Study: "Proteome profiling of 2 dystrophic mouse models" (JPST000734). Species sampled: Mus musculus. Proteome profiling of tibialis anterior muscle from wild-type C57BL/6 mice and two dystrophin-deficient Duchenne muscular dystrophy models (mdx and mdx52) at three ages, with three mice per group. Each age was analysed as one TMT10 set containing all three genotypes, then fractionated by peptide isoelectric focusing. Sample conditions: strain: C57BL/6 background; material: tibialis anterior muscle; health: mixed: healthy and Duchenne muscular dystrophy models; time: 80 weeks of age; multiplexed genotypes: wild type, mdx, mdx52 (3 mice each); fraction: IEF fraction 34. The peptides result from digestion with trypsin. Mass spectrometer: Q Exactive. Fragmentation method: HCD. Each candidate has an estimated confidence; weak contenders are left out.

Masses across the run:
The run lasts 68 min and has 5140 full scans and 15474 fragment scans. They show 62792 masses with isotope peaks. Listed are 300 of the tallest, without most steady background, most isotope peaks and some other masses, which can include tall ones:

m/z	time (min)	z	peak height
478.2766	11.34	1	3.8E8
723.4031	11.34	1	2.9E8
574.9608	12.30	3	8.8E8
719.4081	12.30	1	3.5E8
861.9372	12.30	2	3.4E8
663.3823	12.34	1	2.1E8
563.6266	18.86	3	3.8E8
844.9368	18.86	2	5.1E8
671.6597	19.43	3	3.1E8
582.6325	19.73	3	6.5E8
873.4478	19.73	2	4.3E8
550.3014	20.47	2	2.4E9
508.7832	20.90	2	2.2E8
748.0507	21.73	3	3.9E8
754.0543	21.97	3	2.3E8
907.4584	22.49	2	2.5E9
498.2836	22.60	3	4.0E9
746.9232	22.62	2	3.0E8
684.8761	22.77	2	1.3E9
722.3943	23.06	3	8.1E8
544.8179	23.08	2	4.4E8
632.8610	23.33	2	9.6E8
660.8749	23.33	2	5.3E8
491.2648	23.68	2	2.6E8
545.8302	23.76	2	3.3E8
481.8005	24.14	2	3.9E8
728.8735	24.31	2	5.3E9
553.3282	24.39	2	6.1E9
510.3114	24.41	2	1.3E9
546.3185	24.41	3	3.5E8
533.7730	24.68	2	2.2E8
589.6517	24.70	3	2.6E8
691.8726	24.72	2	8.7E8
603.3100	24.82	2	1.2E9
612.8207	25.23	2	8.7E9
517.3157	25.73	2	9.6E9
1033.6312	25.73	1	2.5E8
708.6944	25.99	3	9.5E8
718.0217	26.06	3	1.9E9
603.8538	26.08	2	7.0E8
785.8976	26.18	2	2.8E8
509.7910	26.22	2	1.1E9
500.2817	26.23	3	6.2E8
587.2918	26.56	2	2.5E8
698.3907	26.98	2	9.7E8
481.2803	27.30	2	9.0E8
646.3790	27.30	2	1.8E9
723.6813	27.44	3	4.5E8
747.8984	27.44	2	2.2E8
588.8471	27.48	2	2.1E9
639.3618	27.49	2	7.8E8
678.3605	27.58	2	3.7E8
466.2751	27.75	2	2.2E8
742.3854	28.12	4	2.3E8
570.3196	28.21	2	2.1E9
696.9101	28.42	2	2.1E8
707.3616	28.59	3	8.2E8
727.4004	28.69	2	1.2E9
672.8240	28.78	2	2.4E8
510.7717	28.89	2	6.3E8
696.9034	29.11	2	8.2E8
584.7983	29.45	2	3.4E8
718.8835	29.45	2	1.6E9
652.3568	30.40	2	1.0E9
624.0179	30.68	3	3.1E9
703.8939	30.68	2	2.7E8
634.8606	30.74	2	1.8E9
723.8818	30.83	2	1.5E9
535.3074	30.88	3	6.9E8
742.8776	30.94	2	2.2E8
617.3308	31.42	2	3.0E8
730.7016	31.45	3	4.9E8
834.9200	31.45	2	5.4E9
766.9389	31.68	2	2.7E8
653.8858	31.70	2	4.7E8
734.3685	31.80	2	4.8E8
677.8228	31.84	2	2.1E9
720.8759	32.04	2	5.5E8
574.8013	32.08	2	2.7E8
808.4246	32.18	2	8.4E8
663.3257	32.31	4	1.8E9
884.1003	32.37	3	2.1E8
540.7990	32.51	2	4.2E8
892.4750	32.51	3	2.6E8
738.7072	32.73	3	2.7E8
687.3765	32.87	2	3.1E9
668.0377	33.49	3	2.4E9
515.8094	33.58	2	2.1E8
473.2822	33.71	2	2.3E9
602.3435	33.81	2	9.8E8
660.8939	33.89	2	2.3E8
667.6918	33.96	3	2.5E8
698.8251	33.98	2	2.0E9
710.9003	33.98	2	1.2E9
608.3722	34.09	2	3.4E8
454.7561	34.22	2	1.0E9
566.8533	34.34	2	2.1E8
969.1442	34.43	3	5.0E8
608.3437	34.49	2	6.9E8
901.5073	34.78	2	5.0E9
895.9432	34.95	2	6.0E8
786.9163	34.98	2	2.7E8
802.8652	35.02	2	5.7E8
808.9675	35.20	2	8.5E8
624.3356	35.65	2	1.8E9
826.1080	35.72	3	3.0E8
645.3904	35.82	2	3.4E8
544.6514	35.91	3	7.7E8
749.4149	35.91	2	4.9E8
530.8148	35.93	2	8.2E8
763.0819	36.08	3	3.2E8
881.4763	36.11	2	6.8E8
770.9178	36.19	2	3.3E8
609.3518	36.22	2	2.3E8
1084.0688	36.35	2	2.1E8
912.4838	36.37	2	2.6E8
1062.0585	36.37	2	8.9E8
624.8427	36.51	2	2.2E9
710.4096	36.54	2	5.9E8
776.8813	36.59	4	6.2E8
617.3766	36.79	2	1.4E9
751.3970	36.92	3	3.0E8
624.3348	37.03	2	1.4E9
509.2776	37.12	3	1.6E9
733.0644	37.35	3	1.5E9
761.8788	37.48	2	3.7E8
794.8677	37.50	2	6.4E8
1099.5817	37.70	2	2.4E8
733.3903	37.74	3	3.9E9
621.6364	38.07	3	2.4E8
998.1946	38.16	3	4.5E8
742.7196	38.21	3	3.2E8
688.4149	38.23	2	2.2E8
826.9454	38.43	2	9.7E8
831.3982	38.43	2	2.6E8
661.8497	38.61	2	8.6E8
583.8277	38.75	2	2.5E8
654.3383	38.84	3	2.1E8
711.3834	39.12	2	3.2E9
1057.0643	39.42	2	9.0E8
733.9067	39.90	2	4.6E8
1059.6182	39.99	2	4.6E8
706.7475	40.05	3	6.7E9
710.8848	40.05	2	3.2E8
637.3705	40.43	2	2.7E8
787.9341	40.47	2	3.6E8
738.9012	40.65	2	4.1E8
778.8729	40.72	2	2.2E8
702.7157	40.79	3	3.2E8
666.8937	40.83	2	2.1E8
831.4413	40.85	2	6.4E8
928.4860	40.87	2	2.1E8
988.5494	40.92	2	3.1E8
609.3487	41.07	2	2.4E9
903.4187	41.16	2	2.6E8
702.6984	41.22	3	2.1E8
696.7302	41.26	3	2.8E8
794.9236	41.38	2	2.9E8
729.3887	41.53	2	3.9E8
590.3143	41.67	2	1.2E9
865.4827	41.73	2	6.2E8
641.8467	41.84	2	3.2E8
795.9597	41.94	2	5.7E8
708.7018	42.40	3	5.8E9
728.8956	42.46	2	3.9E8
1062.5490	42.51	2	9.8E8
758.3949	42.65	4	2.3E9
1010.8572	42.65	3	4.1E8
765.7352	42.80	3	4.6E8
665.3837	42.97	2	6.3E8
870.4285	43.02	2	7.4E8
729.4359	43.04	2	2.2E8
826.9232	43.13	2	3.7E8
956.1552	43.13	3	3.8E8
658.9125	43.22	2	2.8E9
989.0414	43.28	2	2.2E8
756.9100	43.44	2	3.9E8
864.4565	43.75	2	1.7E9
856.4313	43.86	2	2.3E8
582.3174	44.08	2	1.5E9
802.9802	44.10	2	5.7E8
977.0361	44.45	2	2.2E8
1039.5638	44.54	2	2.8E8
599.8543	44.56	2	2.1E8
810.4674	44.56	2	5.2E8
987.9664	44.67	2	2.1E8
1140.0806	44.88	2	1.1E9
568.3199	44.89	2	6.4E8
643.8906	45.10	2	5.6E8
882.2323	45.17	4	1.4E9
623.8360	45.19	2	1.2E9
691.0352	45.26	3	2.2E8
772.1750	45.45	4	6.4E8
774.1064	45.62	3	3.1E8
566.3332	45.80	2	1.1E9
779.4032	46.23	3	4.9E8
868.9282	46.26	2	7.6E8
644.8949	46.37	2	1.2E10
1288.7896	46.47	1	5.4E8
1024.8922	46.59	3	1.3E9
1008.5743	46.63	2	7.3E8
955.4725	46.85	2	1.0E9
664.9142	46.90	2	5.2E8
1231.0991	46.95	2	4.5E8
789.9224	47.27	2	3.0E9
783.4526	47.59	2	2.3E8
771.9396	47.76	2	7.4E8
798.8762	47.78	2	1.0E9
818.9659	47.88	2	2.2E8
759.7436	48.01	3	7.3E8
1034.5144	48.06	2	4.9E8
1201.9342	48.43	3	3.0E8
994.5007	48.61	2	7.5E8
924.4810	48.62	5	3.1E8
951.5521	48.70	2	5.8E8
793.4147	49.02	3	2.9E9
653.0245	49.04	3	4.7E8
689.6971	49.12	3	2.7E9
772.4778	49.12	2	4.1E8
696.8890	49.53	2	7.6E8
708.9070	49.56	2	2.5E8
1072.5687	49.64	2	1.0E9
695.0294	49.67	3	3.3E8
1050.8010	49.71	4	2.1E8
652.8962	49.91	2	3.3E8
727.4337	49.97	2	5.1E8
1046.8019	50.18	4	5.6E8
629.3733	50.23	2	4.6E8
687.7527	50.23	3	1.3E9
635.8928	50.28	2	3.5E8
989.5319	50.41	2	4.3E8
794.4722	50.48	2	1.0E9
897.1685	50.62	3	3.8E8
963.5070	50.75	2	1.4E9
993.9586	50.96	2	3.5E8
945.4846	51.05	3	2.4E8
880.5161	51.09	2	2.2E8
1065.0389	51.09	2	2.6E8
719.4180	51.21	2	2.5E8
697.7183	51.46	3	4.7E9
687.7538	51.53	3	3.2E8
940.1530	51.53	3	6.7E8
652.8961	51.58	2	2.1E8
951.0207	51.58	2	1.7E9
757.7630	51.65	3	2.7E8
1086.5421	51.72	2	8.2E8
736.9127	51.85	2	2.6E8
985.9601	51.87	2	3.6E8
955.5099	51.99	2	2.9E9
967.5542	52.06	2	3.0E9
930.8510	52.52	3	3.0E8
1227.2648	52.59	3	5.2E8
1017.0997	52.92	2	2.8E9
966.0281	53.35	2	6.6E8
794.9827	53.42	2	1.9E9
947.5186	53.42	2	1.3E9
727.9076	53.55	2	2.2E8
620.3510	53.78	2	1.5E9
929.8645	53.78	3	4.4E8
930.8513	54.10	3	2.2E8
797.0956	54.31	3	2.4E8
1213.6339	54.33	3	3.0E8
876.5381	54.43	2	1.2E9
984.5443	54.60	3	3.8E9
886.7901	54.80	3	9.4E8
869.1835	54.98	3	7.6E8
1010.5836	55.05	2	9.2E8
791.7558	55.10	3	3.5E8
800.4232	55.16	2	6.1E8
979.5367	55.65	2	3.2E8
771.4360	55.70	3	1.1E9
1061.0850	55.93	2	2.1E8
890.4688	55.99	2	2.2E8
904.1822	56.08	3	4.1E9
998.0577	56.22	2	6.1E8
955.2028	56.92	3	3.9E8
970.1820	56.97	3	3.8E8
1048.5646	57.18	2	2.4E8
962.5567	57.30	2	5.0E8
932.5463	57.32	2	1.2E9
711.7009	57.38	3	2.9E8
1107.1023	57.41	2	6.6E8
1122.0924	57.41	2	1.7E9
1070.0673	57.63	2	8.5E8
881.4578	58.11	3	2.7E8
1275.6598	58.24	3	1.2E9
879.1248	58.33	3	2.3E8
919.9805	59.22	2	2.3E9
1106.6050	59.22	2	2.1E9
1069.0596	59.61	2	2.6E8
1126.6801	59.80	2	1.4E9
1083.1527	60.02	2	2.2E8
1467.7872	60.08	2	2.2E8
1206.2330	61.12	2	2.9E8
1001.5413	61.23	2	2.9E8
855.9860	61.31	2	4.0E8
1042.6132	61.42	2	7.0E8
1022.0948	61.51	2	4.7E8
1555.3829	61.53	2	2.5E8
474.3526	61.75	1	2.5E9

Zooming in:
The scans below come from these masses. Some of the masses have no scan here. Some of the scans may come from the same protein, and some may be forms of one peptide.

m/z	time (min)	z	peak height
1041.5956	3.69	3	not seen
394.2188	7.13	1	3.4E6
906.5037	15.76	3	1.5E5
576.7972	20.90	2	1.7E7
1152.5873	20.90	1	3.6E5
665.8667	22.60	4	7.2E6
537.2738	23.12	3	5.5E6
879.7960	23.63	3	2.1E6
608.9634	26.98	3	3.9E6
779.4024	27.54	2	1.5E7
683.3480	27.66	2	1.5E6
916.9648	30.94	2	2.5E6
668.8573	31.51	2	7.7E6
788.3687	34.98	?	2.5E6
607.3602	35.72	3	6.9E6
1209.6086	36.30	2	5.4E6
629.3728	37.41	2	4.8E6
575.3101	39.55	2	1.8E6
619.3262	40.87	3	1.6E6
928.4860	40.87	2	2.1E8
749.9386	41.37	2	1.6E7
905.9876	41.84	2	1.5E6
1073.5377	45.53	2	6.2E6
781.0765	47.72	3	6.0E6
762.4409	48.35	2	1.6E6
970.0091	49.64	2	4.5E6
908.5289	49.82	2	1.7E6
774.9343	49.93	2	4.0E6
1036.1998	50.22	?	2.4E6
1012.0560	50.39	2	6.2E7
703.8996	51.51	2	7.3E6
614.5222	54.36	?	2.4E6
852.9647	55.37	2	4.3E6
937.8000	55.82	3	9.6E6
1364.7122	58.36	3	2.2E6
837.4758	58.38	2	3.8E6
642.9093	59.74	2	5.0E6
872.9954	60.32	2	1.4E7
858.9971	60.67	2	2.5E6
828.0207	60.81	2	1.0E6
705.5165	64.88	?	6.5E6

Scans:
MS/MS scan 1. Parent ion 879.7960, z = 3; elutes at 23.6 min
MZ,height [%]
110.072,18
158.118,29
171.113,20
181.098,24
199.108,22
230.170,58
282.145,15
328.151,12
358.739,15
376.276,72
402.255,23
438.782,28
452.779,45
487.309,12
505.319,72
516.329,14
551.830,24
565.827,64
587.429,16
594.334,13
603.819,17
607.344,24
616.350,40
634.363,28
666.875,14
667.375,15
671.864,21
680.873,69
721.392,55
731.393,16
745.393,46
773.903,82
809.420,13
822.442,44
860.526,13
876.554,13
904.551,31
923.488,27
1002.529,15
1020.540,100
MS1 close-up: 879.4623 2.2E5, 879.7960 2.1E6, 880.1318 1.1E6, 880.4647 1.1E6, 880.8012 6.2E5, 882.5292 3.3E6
Best candidate: (tmt)-K(tmt)ESTPETEEGAPTTSEEK(tmt) [very high]
Matched peaks: 171.113 internal TP-CO, 181.098 internal TP-H2O, 199.108 internal TP, 230.170 cleaved tag, 328.151 internal TPE, 358.739 b2 2+, 376.276 y1, 402.255 b3 2+, 452.779 b4 2+, 487.309 y2-H2O, 505.319 y2, 565.827 b6 2+, 587.429 b1, 607.344 b7-H2O 2+, 616.350 b7 2+, 634.363 y3, 671.864 b8-H2O 2+, 680.873 b8 2+, 721.392 y4, 745.393 b9 2+, 773.903 b10 2+, 809.420 b11 2+, 822.442 y5, 876.554 a4, 904.551 b4, 923.488 y6, 1020.540 y7

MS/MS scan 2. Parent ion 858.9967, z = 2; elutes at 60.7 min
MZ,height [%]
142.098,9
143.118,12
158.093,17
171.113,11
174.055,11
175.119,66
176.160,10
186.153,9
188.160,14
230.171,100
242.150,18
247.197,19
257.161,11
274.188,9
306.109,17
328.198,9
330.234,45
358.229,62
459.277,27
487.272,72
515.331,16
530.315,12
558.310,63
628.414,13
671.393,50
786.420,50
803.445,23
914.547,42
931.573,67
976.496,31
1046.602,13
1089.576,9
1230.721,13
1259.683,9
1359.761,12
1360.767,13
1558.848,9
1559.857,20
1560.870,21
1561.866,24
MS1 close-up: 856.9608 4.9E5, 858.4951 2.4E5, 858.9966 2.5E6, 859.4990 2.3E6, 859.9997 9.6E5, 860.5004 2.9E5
Best candidate: (tmt)-QEAIDW(kyn)LLGLAVR [high]
Matched peaks: 143.118 internal LG-CO, 158.093 y1-NH3, 171.113 internal LG, 175.119 y1, 230.171 cleaved tag, 242.150 internal GLA, 257.161 y2-NH3, 274.188 y2, 306.109 internal DW(kyn), 328.198 y3-NH3, 330.234 a1, 358.229 b1, 459.277 a2, 487.272 b2, 515.331 y5, 530.315 a3, 558.310 b3, 628.414 y6, 671.393 b4, 786.420 b5, 914.547 y8-NH3, 931.573 y8, 976.496 b6, 1046.602 y9, 1089.576 b7, 1230.721 y11, 1259.683 b9, 1359.761 y12, 1360.767 y12 isotope

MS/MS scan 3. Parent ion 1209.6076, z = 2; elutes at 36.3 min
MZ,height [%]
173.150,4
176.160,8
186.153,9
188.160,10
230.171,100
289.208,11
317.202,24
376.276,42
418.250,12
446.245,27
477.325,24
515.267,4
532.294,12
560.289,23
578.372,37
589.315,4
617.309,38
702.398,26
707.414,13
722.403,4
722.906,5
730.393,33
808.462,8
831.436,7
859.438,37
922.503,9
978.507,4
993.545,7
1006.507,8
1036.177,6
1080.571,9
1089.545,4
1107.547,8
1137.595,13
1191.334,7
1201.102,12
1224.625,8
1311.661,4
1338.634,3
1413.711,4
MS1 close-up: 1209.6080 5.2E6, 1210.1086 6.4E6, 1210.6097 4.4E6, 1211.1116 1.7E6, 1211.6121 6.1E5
Best candidate: (tmt)-SENGLEFTSSGSANTETTK(tmt) [very high]
Matched peaks: 230.171 cleaved tag, 289.208 a1, 317.202 b1, 376.276 y1, 418.250 a2, 446.245 b2, 477.325 y2, 532.294 a3, 560.289 b3, 578.372 y3, 589.315 a4, 617.309 b4, 702.398 a5, 707.414 y4, 730.393 b5, 808.462 y5, 831.436 a6, 859.438 b6, 922.503 y6, 978.507 a7, 993.545 y7, 1006.507 b7, 1080.571 y8, 1089.545 b8-H2O, 1107.547 b8, 1137.595 y9, 1201.102 precursor-NH3 2+, 1224.625 y10, 1311.661 y11, 1338.634 b11

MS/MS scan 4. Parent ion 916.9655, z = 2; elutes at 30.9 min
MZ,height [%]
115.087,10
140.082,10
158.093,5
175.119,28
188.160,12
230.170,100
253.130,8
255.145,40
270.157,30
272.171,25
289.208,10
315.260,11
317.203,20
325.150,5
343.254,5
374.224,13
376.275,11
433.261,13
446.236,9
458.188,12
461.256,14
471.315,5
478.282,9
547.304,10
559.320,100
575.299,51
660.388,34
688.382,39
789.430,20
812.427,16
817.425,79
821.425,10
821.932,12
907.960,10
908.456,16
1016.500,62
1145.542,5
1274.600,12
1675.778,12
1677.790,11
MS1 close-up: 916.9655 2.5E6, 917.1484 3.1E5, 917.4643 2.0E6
Best candidate: (tmt)-SGSNLEPGTSDLSSPR [very high]
Matched peaks: 158.093 y1-NH3, 175.119 y1, 230.170 cleaved tag, 255.145 y2-NH3, 272.171 y2, 289.208 a1, 317.203 b1, 374.224 b2, 433.261 a3, 446.236 y4, 458.188 internal PGTSD, 461.256 b3, 547.304 a4, 559.320 y5, 575.299 b4, 660.388 a5, 688.382 b5, 789.430 a6, 817.425 b6, 907.960 precursor-H2O 2+, 908.456 precursor-NH3 2+, 1016.500 y10, 1145.542 y11, 1274.600 b11

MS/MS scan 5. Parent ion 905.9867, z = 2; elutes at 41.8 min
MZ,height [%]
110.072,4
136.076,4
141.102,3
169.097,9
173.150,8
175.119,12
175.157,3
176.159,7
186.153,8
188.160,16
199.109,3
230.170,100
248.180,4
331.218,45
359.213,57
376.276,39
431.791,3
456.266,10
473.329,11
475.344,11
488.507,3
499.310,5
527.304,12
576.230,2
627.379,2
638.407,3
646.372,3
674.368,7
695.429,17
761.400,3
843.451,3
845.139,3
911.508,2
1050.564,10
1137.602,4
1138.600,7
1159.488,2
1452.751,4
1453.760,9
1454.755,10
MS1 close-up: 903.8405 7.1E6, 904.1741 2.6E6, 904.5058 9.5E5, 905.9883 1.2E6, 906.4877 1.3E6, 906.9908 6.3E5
Best candidate: (tmt)-EPAFSPEEGYVK(tmt) [very high]
Matched peaks: 136.076 Y immonium, 141.102 internal PA-CO, 169.097 internal PA, 230.170 cleaved tag, 331.218 a1, 359.213 b1, 376.276 y1, 456.266 b2, 475.344 y2, 499.310 a3, 527.304 b3, 576.230 internal PEEGY, 638.407 y3, 646.372 a4, 674.368 b4, 695.429 y4, 761.400 b5, 1050.564 y7, 1137.602 y8, 1452.751 y11

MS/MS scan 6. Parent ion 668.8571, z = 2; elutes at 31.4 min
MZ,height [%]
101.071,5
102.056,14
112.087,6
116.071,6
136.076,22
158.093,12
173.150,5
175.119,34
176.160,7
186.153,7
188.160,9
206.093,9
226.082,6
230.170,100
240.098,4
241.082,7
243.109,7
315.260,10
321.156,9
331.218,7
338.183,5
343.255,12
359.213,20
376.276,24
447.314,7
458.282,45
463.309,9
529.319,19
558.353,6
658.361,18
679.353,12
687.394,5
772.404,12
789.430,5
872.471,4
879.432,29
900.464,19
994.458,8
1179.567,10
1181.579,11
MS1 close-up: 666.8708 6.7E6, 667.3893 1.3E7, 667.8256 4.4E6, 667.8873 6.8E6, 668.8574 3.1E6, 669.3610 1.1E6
Best candidate: (tmt)-LDAENQVYR [very high]
Matched peaks: 101.071 Q immonium, 102.056 E immonium, 112.087 R-NH3 immonium, 136.076 Y immonium, 158.093 y1-NH3, 175.119 y1, 230.170 cleaved tag, 243.109 internal NQ, 315.260 a1, 321.156 y2-NH3, 338.183 y2, 343.255 b1, 458.282 b2, 529.319 b3, 658.361 b4, 679.353 y5, 772.404 b5, 872.471 a6, 879.432 y7, 900.464 b6, 994.458 y8

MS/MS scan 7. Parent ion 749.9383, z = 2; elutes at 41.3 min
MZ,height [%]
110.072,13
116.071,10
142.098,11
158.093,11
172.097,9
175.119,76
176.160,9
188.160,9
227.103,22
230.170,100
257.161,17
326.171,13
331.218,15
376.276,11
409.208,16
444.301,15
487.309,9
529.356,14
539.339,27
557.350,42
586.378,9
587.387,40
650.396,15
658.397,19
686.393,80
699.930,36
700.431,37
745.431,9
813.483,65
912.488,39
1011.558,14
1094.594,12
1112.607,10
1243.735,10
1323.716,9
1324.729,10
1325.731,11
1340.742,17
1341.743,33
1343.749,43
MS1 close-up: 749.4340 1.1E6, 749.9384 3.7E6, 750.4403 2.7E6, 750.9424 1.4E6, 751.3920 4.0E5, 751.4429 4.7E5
Best candidate: (tmt)-VK(succ)EPEVTIVR [high]
Matched peaks: 158.093 y1-NH3, 175.119 y1, 227.103 internal EP, 230.170 cleaved tag, 257.161 y2-NH3, 326.171 internal PEV, 529.356 a2, 539.339 b2-H2O, 557.350 b2, 587.387 y5, 658.397 a3, 686.393 b3, 813.483 y7, 912.488 b5, 1011.558 b6, 1094.594 b7-H2O, 1112.607 b7

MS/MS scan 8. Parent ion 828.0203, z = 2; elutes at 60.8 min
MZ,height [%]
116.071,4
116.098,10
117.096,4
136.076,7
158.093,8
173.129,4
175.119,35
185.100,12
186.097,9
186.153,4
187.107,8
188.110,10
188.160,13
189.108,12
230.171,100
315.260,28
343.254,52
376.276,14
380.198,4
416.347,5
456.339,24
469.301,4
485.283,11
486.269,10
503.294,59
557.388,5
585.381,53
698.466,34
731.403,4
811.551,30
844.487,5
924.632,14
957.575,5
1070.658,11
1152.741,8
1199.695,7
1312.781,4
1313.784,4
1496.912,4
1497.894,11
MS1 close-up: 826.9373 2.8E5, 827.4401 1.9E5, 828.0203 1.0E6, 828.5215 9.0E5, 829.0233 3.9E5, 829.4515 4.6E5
Best candidate: (tmt)-LLELILLDQTVR [very high]
Matched peaks: 158.093 y1-NH3, 175.119 y1, 230.171 cleaved tag, 315.260 a1, 343.254 b1, 456.339 b2, 469.301 internal LELI, 485.283 y4-H2O, 486.269 y4-NH3, 503.294 y4, 557.388 a3, 585.381 b3, 698.466 b4, 731.403 y6, 811.551 b5, 844.487 y7, 924.632 b6, 957.575 y8, 1070.658 y9, 1152.741 b8, 1199.695 y10, 1312.781 y11, 1313.784 y11 isotope

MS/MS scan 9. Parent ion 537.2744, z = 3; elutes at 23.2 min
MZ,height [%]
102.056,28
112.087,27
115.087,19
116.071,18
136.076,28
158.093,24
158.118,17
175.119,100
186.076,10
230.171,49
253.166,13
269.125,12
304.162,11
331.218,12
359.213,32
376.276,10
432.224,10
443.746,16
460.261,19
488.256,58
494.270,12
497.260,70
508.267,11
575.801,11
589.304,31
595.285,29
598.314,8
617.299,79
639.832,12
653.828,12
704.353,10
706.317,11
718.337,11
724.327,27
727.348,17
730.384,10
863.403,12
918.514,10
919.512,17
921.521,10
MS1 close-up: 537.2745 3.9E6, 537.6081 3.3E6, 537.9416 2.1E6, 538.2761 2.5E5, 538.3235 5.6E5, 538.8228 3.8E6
Best candidate: (tmt)-EEELREYQER [very high]
Matched peaks: 102.056 E immonium, 112.087 R-NH3 immonium, 136.076 Y immonium, 158.093 y1-NH3, 175.119 y1, 230.171 cleaved tag, 304.162 y2, 331.218 a1, 359.213 b1, 432.224 y3, 443.746 b5 2+, 460.261 a2, 488.256 b2, 497.260 y7 2+, 508.267 b6 2+, 589.304 a3, 595.285 y4, 617.299 b3, 653.828 b8 2+, 706.317 y5-H2O, 724.327 y5, 730.384 b4, 863.403 y6-NH3

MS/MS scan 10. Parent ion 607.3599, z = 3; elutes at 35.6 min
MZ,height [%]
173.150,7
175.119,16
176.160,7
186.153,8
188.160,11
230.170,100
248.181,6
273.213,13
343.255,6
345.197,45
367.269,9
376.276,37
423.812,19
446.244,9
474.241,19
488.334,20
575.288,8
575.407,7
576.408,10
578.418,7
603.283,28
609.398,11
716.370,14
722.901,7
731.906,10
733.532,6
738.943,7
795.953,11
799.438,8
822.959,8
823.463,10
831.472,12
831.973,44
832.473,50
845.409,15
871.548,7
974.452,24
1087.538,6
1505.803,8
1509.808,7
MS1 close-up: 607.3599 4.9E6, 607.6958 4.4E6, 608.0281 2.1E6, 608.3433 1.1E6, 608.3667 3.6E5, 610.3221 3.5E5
Best candidate: (tmt)-DEELEEIK(tmt)K(tmt) [very high]
Matched peaks: 230.170 cleaved tag, 345.197 b1, 367.269 y2 2+, 376.276 y1, 423.812 y3 2+, 446.244 a2, 474.241 b2, 488.334 y4 2+, 575.288 a3, 603.283 b3, 609.398 y6 2+, 716.370 b4, 722.901 b8 2+, 733.532 y2, 845.409 b5, 974.452 b6, 1087.538 b7

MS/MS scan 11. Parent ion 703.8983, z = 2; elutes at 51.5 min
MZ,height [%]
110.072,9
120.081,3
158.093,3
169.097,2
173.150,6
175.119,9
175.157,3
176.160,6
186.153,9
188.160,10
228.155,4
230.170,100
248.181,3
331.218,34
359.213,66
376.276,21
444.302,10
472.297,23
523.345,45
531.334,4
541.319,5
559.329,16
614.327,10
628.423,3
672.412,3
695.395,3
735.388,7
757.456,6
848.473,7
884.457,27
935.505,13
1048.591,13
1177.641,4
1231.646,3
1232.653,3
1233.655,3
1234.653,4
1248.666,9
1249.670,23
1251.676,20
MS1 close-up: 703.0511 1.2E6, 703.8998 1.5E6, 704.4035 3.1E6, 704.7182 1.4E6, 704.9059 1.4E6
Best candidate: (tmt)-ELSLD(-h2o)DFK(tmt) [low]; alternatively (tmt)-ELSLDD(-h2o)FK(tmt) [low]
Localization is not certain.
Matched peaks, assuming the first: 120.081 F immonium, 230.170 cleaved tag, 331.218 a1, 359.213 b1, 376.276 y1, 444.302 a2, 472.297 b2, 523.345 y2, 531.334 a3, 541.319 b3-H2O, 559.329 b3, 672.412 b4, 695.395 precursor-NH3 2+, 735.388 y4, 848.473 y5, 884.457 b6, 935.505 y6, 1048.591 y7

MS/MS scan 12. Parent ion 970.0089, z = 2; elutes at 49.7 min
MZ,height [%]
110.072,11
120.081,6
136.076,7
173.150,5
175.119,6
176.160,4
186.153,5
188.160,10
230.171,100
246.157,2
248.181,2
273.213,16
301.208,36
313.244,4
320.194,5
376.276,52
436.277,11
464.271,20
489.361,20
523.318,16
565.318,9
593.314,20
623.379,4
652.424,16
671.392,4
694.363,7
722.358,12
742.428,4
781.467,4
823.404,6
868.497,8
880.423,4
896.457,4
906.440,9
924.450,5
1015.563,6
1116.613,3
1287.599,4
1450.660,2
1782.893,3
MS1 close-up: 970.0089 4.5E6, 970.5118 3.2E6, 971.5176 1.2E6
Best candidate: (tmt)-AYEETTFSEYLK(tmt) [very high]
Matched peaks: 120.081 F immonium, 136.076 Y immonium, 230.171 cleaved tag, 273.213 a1, 301.208 b1, 376.276 y1, 436.277 a2, 464.271 b2, 489.361 y2, 565.318 a3, 593.314 b3, 652.424 y3, 694.363 a4, 722.358 b4, 781.467 y4, 823.404 b5, 868.497 y5, 896.457 a6, 906.440 b6-H2O, 924.450 b6, 1015.563 y6, 1116.613 y7, 1287.599 b9, 1450.660 b10

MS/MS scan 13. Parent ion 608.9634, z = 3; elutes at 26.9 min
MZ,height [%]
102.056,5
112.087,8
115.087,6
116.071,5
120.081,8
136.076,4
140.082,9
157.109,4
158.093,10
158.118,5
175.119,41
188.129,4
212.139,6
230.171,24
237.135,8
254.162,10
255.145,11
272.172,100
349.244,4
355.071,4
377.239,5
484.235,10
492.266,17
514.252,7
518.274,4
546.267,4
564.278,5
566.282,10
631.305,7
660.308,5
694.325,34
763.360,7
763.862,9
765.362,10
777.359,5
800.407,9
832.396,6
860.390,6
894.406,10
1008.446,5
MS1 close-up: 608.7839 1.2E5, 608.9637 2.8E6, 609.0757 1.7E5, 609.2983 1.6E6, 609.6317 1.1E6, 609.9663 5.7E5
Best candidate: (tmt)-FDSDAENPRYEPR [very high]
Matched peaks: 102.056 E immonium, 112.087 R-NH3 immonium, 120.081 F immonium, 136.076 Y immonium, 157.109 y1-H2O, 158.093 y1-NH3, 175.119 y1, 230.171 cleaved tag, 254.162 y2-H2O, 255.145 y2-NH3, 272.172 y2, 349.244 a1, 377.239 b1, 492.266 b2, 546.267 y4-H2O, 564.278 y4, 566.282 y9 2+, 631.305 b9 2+, 694.325 b4, 765.362 b5, 777.359 b11 2+, 800.407 y6-NH3, 894.406 b6, 1008.446 b7

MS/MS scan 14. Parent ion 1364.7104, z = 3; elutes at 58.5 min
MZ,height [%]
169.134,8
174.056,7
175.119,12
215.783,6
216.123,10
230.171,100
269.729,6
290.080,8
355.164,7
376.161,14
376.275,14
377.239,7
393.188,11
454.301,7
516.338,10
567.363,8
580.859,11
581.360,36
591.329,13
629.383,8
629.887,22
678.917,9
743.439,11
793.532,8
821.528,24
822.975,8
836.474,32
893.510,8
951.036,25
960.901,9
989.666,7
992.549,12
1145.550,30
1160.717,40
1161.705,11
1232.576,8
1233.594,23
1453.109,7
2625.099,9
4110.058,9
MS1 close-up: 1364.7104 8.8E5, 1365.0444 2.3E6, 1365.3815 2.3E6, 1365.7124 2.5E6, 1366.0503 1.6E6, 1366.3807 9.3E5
Best candidate: (tmt)-FSK(tmt)PLEPVEGELGGTVM(ox)LVC(cam)ELSPEQAEVVW(diox)R [low]
Matched peaks: 175.119 y1, 230.171 cleaved tag, 290.080 internal C(cam)E, 355.164 internal PEQ, 376.161 y2-NH3, 377.239 b1, 393.188 y2, 516.338 b5 2+, 580.859 b6 2+, 591.329 y4, 629.383 b7 2+, 678.917 b8 2+, 743.439 b9 2+, 793.532 a3, 821.528 b3, 836.474 b11 2+, 1145.550 y9, 1160.717 b6, 1232.576 y10

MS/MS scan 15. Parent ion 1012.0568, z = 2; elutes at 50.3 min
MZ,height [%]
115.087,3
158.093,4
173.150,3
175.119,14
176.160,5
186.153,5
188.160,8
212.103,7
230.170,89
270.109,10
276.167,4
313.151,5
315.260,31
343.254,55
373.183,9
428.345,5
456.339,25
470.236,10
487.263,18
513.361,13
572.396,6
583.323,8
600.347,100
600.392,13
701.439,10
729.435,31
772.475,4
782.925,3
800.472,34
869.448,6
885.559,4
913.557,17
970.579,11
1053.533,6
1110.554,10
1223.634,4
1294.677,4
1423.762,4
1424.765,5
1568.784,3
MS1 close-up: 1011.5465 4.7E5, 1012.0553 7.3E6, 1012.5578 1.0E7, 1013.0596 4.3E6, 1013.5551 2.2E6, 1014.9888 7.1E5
Best candidate: (tmt)-LLGSEALGPSPGDLPNTR [very high]
Matched peaks: 158.093 y1-NH3, 175.119 y1, 212.103 internal PN, 230.170 cleaved tag, 270.109 internal PGD, 276.167 y2, 313.151 internal PNT, 315.260 a1, 343.254 b1, 373.183 y3-NH3, 428.345 a2, 456.339 b2, 470.236 y4-NH3, 487.263 y4, 513.361 b3, 572.396 a4, 583.323 y5-NH3, 600.347 y5, 600.392 b4, 701.439 a5, 729.435 b5, 772.475 a6, 800.472 b6, 869.448 y8, 885.559 a7, 913.557 b7, 970.579 b8, 1053.533 y10, 1110.554 y11, 1223.634 y12, 1294.677 y13, 1423.762 b13, 1424.765 b13 isotope

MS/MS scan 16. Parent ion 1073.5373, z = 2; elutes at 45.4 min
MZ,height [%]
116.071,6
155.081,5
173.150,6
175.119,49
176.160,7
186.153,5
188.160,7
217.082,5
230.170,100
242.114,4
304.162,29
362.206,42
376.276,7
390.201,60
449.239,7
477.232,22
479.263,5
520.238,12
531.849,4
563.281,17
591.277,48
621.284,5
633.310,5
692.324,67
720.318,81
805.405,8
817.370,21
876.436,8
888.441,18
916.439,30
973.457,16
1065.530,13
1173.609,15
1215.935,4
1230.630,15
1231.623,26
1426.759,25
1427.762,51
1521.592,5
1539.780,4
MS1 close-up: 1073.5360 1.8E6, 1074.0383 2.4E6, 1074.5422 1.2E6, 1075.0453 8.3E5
Best candidate: (tmt)-C(cam)SNEPVGPSIAALTSEER [very high]
Matched peaks: 155.081 internal GP, 175.119 y1, 217.082 internal SE, 230.170 cleaved tag, 242.114 internal GPS, 304.162 y2, 362.206 a1, 390.201 b1, 449.239 a2, 477.232 b2, 520.238 y4, 563.281 a3, 591.277 b3, 621.284 y5, 692.324 a4, 720.318 b4, 805.405 y7, 817.370 b5, 876.436 y8, 888.441 a6, 916.439 b6, 973.457 b7, 1173.609 y11, 1230.630 y12, 1426.759 y14

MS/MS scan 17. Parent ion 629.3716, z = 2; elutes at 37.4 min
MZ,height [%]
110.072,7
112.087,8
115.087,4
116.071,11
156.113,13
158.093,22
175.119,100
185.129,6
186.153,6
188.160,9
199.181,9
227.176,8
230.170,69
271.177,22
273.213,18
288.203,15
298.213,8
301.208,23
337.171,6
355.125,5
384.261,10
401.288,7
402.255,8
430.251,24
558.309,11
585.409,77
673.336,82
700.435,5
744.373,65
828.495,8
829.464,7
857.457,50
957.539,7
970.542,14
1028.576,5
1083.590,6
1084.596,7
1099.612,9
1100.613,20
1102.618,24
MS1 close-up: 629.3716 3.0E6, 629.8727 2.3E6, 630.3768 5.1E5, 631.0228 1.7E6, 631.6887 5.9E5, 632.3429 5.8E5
Best candidate: (tmt)-AEQDAIILR [very high]
Matched peaks: 112.087 R-NH3 immonium, 158.093 y1-NH3, 175.119 y1, 185.129 internal AI, 199.181 internal II-CO, 227.176 internal II, 230.170 cleaved tag, 271.177 y2-NH3, 273.213 a1, 288.203 y2, 298.213 internal AII, 301.208 b1, 384.261 y3-NH3, 401.288 y3, 402.255 a2, 430.251 b2, 558.309 b3, 585.409 y5, 673.336 b4, 700.435 y6, 744.373 b5, 828.495 y7, 829.464 a6, 857.457 b6, 957.539 y8, 970.542 b7

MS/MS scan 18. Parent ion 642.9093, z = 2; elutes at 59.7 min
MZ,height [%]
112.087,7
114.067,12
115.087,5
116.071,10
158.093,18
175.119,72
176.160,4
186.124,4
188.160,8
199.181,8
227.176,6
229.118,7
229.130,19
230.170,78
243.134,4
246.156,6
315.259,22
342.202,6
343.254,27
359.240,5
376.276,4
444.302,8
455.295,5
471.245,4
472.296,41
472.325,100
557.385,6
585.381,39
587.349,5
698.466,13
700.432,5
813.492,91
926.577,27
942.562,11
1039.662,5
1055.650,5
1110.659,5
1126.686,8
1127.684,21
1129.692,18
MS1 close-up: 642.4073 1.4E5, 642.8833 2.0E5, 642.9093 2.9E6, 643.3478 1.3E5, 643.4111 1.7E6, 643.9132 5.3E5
Best candidate: (tmt)-LELIDLLAR [very high]
Matched peaks: 112.087 R-NH3 immonium, 158.093 y1-NH3, 175.119 y1, 199.181 internal LI-CO, 227.176 internal LI, 229.118 internal ID, 229.130 y2-NH3, 230.170 cleaved tag, 243.134 internal EL, 246.156 y2, 315.259 a1, 342.202 internal LID, 343.254 b1, 359.240 y3, 444.302 a2, 455.295 y4-NH3, 471.245 internal ELID, 472.296 b2, 472.325 y4, 557.385 a3, 585.381 b3, 587.349 y5, 698.466 b4, 700.432 y6, 813.492 b5, 926.577 b6, 942.562 y8, 1039.662 b7

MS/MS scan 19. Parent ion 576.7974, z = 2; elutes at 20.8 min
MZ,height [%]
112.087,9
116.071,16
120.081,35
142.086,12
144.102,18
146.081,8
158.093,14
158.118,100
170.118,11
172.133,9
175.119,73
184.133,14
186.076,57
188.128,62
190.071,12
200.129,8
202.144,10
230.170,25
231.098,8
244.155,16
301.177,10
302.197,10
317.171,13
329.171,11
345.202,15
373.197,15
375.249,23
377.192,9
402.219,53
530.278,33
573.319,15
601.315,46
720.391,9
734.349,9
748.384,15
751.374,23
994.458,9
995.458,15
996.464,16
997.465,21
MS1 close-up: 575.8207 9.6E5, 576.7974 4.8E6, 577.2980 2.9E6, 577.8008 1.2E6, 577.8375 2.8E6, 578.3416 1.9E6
Best candidate: (tmt)-GDQAFTER [very high]
Matched peaks: 112.087 R-NH3 immonium, 120.081 F immonium, 158.093 y1-NH3, 175.119 y1, 230.170 cleaved tag, 402.219 b2, 530.278 b3, 573.319 a4, 601.315 b4, 720.391 a5, 734.349 y6-NH3, 748.384 b5, 751.374 y6

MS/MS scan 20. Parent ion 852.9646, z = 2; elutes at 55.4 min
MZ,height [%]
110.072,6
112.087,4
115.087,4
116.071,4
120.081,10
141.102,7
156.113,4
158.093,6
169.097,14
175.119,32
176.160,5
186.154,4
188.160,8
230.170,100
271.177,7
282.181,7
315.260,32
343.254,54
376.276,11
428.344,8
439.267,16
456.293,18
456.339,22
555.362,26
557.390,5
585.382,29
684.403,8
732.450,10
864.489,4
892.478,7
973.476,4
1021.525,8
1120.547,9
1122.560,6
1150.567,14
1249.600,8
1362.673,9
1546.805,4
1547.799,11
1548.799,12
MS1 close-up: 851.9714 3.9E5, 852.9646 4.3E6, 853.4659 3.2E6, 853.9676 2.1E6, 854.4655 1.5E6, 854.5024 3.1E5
Best candidate: (tmt)-LIEFC(cam)EEVPALR [very high]
Matched peaks: 112.087 R-NH3 immonium, 120.081 F immonium, 141.102 internal PA-CO, 158.093 y1-NH3, 169.097 internal PA, 175.119 y1, 230.170 cleaved tag, 271.177 y2-NH3, 282.181 internal PAL, 315.260 a1, 343.254 b1, 428.344 a2, 439.267 y4-NH3, 456.293 y4, 456.339 b2, 555.362 y5, 557.390 a3, 585.382 b3, 684.403 y6, 732.450 b4, 864.489 a5, 892.478 b5, 973.476 y8, 1021.525 b6, 1120.547 y9, 1150.567 b7, 1249.600 y10, 1362.673 y11

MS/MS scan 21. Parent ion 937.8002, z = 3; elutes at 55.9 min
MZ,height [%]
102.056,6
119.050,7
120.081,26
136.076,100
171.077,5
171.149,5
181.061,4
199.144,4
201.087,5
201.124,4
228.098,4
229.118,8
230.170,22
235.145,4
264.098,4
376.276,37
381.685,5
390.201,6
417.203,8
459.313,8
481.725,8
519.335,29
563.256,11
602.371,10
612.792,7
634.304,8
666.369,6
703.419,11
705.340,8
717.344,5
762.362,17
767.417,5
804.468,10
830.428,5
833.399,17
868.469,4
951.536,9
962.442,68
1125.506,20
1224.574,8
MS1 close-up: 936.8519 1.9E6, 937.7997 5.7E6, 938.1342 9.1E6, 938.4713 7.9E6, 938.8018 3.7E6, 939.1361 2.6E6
Best candidate: unknown

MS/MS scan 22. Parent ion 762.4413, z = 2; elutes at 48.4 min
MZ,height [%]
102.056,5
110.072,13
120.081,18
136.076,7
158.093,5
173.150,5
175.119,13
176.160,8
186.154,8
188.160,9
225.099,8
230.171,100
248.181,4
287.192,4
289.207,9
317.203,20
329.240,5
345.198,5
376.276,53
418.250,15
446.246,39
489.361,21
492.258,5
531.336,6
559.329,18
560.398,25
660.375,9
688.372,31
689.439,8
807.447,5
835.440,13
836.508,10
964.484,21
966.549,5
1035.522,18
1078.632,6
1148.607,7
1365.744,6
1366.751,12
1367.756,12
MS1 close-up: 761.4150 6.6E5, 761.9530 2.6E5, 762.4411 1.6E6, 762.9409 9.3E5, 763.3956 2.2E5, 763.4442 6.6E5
Best candidate: (tmt)-SELEFEALK(tmt) [very high]
Matched peaks: 102.056 E immonium, 120.081 F immonium, 230.171 cleaved tag, 289.207 a1, 317.203 b1, 376.276 y1, 418.250 a2, 446.246 b2, 489.361 y2, 531.336 a3, 559.329 b3, 560.398 y3, 660.375 a4, 688.372 b4, 689.439 y4, 807.447 a5, 835.440 b5, 836.508 y5, 964.484 b6, 1035.522 b7, 1078.632 y7, 1148.607 b8

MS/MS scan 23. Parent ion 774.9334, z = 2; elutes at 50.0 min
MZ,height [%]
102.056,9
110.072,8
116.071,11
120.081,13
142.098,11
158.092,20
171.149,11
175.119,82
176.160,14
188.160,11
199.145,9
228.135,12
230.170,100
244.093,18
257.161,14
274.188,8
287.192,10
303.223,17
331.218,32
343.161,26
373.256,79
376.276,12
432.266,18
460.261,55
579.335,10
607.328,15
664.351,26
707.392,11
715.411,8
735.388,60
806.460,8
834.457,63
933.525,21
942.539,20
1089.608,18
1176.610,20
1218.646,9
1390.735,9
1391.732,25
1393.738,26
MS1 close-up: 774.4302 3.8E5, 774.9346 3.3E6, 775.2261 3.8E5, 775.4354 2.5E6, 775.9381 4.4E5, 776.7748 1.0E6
Best candidate: (tmt)-TEFGAVVQDVVR [very high]
Matched peaks: 102.056 E immonium, 120.081 F immonium, 158.092 y1-NH3, 171.149 internal VV-CO, 175.119 y1, 199.145 internal VV, 228.135 internal VQ, 230.170 cleaved tag, 244.093 internal QD, 257.161 y2-NH3, 274.188 y2, 303.223 a1, 331.218 b1, 343.161 internal VQD, 373.256 y3, 432.266 a2, 460.261 b2, 579.335 a3, 607.328 b3, 664.351 b4, 707.392 a5, 715.411 y6, 735.388 b5, 806.460 a6, 834.457 b6, 933.525 b7, 942.539 y9, 1089.608 y10, 1176.610 b9, 1218.646 y11

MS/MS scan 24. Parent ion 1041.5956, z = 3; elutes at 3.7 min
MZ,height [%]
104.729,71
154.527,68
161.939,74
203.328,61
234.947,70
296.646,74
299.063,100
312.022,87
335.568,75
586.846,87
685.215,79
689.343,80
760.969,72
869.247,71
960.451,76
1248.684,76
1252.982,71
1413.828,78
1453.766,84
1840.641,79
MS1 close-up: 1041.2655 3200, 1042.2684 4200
Best candidate: not identified

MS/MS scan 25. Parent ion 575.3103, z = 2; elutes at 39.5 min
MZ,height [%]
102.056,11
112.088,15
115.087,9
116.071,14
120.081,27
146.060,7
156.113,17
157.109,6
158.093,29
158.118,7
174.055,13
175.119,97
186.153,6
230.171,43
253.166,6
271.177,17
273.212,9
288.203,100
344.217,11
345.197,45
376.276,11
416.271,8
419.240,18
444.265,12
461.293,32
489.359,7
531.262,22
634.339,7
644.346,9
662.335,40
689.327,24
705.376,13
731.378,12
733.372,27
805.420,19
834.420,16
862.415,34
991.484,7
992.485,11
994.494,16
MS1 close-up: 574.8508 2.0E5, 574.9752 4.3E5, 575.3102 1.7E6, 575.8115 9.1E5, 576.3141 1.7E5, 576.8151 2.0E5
Best candidate: (tmt)-DVW(diox)AELR [high]
Matched peaks: 102.056 E immonium, 112.088 R-NH3 immonium, 157.109 y1-H2O, 158.093 y1-NH3, 175.119 y1, 230.171 cleaved tag, 271.177 y2-NH3, 288.203 y2, 345.197 b1, 416.271 a2, 444.265 b2, 634.339 a3, 662.335 b3, 689.327 y5-NH3, 705.376 a4, 733.372 b4, 805.420 y6, 834.420 a5, 862.415 b5

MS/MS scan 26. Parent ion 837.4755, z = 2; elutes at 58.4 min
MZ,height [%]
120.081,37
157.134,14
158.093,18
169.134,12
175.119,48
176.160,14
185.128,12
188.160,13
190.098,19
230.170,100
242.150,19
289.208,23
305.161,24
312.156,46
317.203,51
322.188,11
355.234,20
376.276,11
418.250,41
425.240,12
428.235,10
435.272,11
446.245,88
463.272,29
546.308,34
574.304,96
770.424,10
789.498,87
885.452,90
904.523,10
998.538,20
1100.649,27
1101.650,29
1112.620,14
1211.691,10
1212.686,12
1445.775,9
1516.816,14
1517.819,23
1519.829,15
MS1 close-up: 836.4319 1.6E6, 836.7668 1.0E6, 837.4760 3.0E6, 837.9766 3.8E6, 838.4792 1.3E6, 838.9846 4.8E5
Best candidate: (tmt)-SEQPVDILQIFR [very high]
Matched peaks: 120.081 F immonium, 158.093 y1-NH3, 175.119 y1, 230.170 cleaved tag, 242.150 internal LQ, 289.208 a1, 305.161 y2-NH3, 312.156 internal PVD, 317.203 b1, 322.188 y2, 355.234 internal ILQ, 418.250 a2, 425.240 internal PVDI, 428.235 b2-H2O, 435.272 y3, 446.245 b2, 546.308 a3, 574.304 b3, 770.424 b5, 789.498 y6, 885.452 b6, 904.523 y7, 998.538 b7, 1100.649 y9, 1101.650 y9 isotope

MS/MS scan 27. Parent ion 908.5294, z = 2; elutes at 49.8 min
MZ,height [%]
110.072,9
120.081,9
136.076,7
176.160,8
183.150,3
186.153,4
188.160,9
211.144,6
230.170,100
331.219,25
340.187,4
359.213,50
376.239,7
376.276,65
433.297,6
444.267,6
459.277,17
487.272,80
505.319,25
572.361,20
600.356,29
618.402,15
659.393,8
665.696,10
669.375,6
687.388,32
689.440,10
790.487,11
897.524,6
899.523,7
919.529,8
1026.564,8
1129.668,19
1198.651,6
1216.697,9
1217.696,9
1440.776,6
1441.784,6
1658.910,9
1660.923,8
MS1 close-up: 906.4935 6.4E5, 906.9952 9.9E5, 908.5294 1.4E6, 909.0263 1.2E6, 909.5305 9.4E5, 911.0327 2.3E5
Best candidate: (tmt)-EQISPLETALEK(tmt) [very high]
Matched peaks: 183.150 internal PL-CO, 211.144 internal PL, 230.170 cleaved tag, 331.219 a1, 340.187 internal PLE, 359.213 b1, 376.276 y1, 459.277 a2, 487.272 b2, 505.319 y2, 572.361 a3, 600.356 b3, 618.402 y3, 659.393 a4, 669.375 b4-H2O, 687.388 b4, 689.440 y4, 790.487 y5, 897.524 b6, 899.523 precursor-H2O 2+, 919.529 y6, 1026.564 b7, 1129.668 y8, 1198.651 b9, 1216.697 y9, 1217.696 y9 isotope, 1440.776 b11, 1441.784 b11 isotope

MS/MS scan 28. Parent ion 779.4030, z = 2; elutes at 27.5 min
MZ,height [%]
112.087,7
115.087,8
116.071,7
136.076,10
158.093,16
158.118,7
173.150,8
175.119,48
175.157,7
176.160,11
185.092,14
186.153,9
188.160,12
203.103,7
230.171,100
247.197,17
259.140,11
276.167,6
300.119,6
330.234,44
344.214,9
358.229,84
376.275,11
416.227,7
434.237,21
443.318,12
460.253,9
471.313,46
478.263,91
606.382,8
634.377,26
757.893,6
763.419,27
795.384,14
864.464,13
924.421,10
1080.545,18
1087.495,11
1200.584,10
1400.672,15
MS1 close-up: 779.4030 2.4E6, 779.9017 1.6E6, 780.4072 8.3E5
Best candidate: (tmt)-QLYETTDTTTR [very high]
Matched peaks: 112.087 R-NH3 immonium, 136.076 Y immonium, 158.093 y1-NH3, 175.119 y1, 185.092 internal TT-H2O, 203.103 internal TT, 230.171 cleaved tag, 259.140 y2-NH3, 276.167 y2, 330.234 a1, 358.229 b1, 443.318 a2, 460.253 y4-H2O, 471.313 b2, 478.263 y4, 606.382 a3, 634.377 b3, 763.419 b4, 795.384 y7, 864.464 b5, 924.421 y8, 1080.545 b7, 1087.495 y9, 1200.584 y10

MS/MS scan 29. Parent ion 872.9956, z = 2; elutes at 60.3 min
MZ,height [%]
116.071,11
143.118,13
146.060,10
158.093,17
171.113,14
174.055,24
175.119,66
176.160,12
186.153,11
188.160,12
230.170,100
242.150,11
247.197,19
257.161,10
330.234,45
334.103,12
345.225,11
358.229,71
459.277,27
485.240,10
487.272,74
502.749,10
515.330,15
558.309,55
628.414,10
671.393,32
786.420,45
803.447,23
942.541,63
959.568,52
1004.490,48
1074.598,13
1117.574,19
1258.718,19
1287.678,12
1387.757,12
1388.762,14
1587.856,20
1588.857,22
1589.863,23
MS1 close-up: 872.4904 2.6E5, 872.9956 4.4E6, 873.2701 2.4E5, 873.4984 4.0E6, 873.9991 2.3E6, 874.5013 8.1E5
Compared with scan 2, this peptide measures about 28.00 Da heavier. Shared peaks include that scan's b1, b2, b3, b4, b5, y1, y5 and y6. Moved by the same mass: scan 2's b6 to 1004.490, b7 to 1117.574, b9 to 1287.678, y8 to 959.568, y9 to 1074.598.
Best candidate: (tmt)-QEAIDW(diox)LLGLAVR [high]
Matched peaks: 143.118 internal LG-CO, 158.093 y1-NH3, 171.113 internal LG, 175.119 y1, 230.170 cleaved tag, 242.150 internal GLA, 257.161 y2-NH3, 330.234 a1, 334.103 internal DW(diox), 345.225 y3, 358.229 b1, 459.277 a2, 487.272 b2, 515.330 y5, 558.309 b3, 628.414 y6, 671.393 b4, 786.420 b5, 942.541 y8-NH3, 959.568 y8, 1004.490 b6, 1074.598 y9, 1117.574 b7, 1258.718 y11, 1287.678 b9, 1387.757 y12, 1388.762 y12 isotope

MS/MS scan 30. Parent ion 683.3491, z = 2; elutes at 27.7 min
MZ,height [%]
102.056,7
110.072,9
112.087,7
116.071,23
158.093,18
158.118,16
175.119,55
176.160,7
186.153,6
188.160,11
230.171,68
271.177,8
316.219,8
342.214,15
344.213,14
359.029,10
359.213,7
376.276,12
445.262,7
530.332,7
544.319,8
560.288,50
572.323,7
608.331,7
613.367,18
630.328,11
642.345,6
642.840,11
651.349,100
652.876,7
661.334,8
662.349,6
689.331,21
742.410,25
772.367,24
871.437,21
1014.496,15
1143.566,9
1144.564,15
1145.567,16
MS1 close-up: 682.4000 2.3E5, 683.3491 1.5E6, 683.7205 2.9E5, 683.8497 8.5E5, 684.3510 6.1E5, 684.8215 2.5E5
Best candidate: (tmt)-NTDEM(ox)VE(me)LR [high]
Matched peaks: 102.056 E immonium, 112.087 R-NH3 immonium, 158.093 y1-NH3, 175.119 y1, 230.171 cleaved tag, 271.177 y2-NH3, 316.219 a1, 344.213 b1, 445.262 b2, 530.332 y4, 560.288 b3, 613.367 y5-CH4SO, 651.349 precursor-CH4SO 2+, 661.334 a4, 689.331 b4, 742.410 y6-CH4SO, 772.367 b5-CH4SO, 871.437 b6-CH4SO, 1014.496 b7-CH4SO

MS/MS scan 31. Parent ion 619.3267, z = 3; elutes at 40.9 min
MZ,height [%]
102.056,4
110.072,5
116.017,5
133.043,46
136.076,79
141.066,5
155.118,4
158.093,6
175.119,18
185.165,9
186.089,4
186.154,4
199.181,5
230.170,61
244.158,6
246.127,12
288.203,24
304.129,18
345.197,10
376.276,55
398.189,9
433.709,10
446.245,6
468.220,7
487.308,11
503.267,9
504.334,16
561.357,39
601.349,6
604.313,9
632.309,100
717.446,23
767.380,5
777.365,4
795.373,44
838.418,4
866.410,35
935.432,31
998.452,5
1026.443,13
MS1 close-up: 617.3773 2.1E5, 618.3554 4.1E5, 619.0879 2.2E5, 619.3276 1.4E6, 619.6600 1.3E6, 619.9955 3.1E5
Best candidate: (tmt)-DTGEYAC(cam)LVGGQK(tmt) [very high]
Matched peaks: 102.056 E immonium, 133.043 C(cam) immonium, 136.076 Y immonium, 158.093 internal GQ-CO, 186.089 internal GQ, 230.170 cleaved tag, 244.158 y2-NH3 2+, 345.197 b1, 376.276 y1, 446.245 b2, 487.308 y2-NH3, 503.267 b3, 504.334 y2, 561.357 y3, 601.349 y4-NH3, 604.313 a4, 632.309 b4, 717.446 y5, 767.380 a5, 777.365 b5-H2O, 795.373 b5, 838.418 a6, 866.410 b6, 998.452 a7, 1026.443 b7

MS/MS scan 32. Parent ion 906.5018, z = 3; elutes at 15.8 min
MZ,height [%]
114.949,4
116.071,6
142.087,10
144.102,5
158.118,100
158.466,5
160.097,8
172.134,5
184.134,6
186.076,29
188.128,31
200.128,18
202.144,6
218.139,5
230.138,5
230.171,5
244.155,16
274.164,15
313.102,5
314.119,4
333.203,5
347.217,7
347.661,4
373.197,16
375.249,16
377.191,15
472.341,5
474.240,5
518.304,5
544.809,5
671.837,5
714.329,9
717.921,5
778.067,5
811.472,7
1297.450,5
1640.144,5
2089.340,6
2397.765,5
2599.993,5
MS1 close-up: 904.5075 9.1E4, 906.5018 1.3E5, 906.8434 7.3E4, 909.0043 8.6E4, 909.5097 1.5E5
Best candidate: unknown

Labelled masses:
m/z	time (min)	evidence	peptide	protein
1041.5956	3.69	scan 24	unlabelled	-
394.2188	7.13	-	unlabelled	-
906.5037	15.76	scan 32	unlabelled	-
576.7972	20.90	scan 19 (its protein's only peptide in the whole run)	(tmt)-GDQAFTER	Mapkapk2 (or a close relative) (rests on one peptide)
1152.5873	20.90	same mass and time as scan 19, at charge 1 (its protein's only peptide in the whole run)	(tmt)-GDQAFTER	Mapkapk2 (or a close relative) (rests on one peptide)
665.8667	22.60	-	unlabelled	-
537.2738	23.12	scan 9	(tmt)-EEELREYQER	Eif3a
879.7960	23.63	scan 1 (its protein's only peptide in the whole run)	(tmt)-K(tmt)ESTPETEEGAPTTSEEK(tmt)	Smpx (rests on one peptide)
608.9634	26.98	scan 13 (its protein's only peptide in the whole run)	(tmt)-FDSDAENPRYEPR	H2-D1 (or a close relative) (rests on one peptide)
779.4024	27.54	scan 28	(tmt)-QLYETTDTTTR	Xpo7
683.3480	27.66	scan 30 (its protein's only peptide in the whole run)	(tmt)-NTDEM(ox)VE(me)LR	Hnrnpk (rests on one peptide)
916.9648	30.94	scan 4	(tmt)-SGSNLEPGTSDLSSPR	Ppp1r3a
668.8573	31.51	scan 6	(tmt)-LDAENQVYR	Obscn
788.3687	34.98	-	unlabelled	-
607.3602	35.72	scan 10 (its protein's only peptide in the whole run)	(tmt)-DEELEEIK(tmt)K(tmt)	Chp1 (rests on one peptide)
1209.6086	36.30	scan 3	(tmt)-SENGLEFTSSGSANTETTK(tmt)	Vdac1
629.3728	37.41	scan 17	(tmt)-AEQDAIILR	Obscn
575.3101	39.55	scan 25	(tmt)-DVW(diox)AELR	Cpt2
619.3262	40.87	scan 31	(tmt)-DTGEYAC(cam)LVGGQK(tmt)	Obscn
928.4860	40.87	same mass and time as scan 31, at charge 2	(tmt)-DTGEYAC(cam)LVGGQK(tmt)	Obscn
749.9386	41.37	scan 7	(tmt)-VK(succ)EPEVTIVR	Obscn
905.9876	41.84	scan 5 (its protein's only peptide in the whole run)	(tmt)-EPAFSPEEGYVK(tmt)	Eml1 (rests on one peptide)
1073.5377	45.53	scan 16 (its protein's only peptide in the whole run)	(tmt)-C(cam)SNEPVGPSIAALTSEER	Crot (rests on one peptide)
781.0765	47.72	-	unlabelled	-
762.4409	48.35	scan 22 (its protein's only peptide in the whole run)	(tmt)-SELEFEALK(tmt)	Wdr44 (rests on one peptide)
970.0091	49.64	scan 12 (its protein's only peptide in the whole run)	(tmt)-AYEETTFSEYLK(tmt)	Chm (rests on one peptide)
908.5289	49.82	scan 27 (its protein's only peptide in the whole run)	(tmt)-EQISPLETALEK(tmt)	Rad50 (rests on one peptide)
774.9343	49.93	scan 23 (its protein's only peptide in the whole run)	(tmt)-TEFGAVVQDVVR	Tango6 (rests on one peptide)
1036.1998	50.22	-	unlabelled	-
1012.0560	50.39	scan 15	(tmt)-LLGSEALGPSPGDLPNTR	Obscn
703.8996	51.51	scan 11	(tmt)-ELSLD(-h2o)DFK(tmt) (site uncertain)	Prdx3
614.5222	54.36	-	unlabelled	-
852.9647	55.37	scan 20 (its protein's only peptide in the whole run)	(tmt)-LIEFC(cam)EEVPALR	Ifi211 (rests on one peptide)
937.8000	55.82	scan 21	unlabelled	-
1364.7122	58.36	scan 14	(tmt)-FSK(tmt)PLEPVEGELGGTVM(ox)LVC(cam)ELSPEQAEVVW(diox)R (only a guess)	Obscn, if the peptide is right
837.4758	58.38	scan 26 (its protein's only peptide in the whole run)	(tmt)-SEQPVDILQIFR	Parp4 (rests on one peptide)
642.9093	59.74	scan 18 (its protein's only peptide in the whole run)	(tmt)-LELIDLLAR	Fry (rests on one peptide)
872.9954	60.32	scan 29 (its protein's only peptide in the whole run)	(tmt)-QEAIDW(diox)LLGLAVR	RTRAF (rests on one peptide)
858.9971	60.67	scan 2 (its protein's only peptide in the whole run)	(tmt)-QEAIDW(kyn)LLGLAVR	RTRAF (rests on one peptide)
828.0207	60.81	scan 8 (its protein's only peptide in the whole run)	(tmt)-LLELILLDQTVR	Virma (rests on one peptide)
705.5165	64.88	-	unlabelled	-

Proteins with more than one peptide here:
- Scans 6, 7, 15, 17 and 31: 5 peptides of Obscurin (Obscn, A2AAJ9). These scans cover residues 5080-5092, 5099-5108, 6565-6573, 7195-7212 and 7401-7409 of its 8886 residues. Scan 14 may belong here too.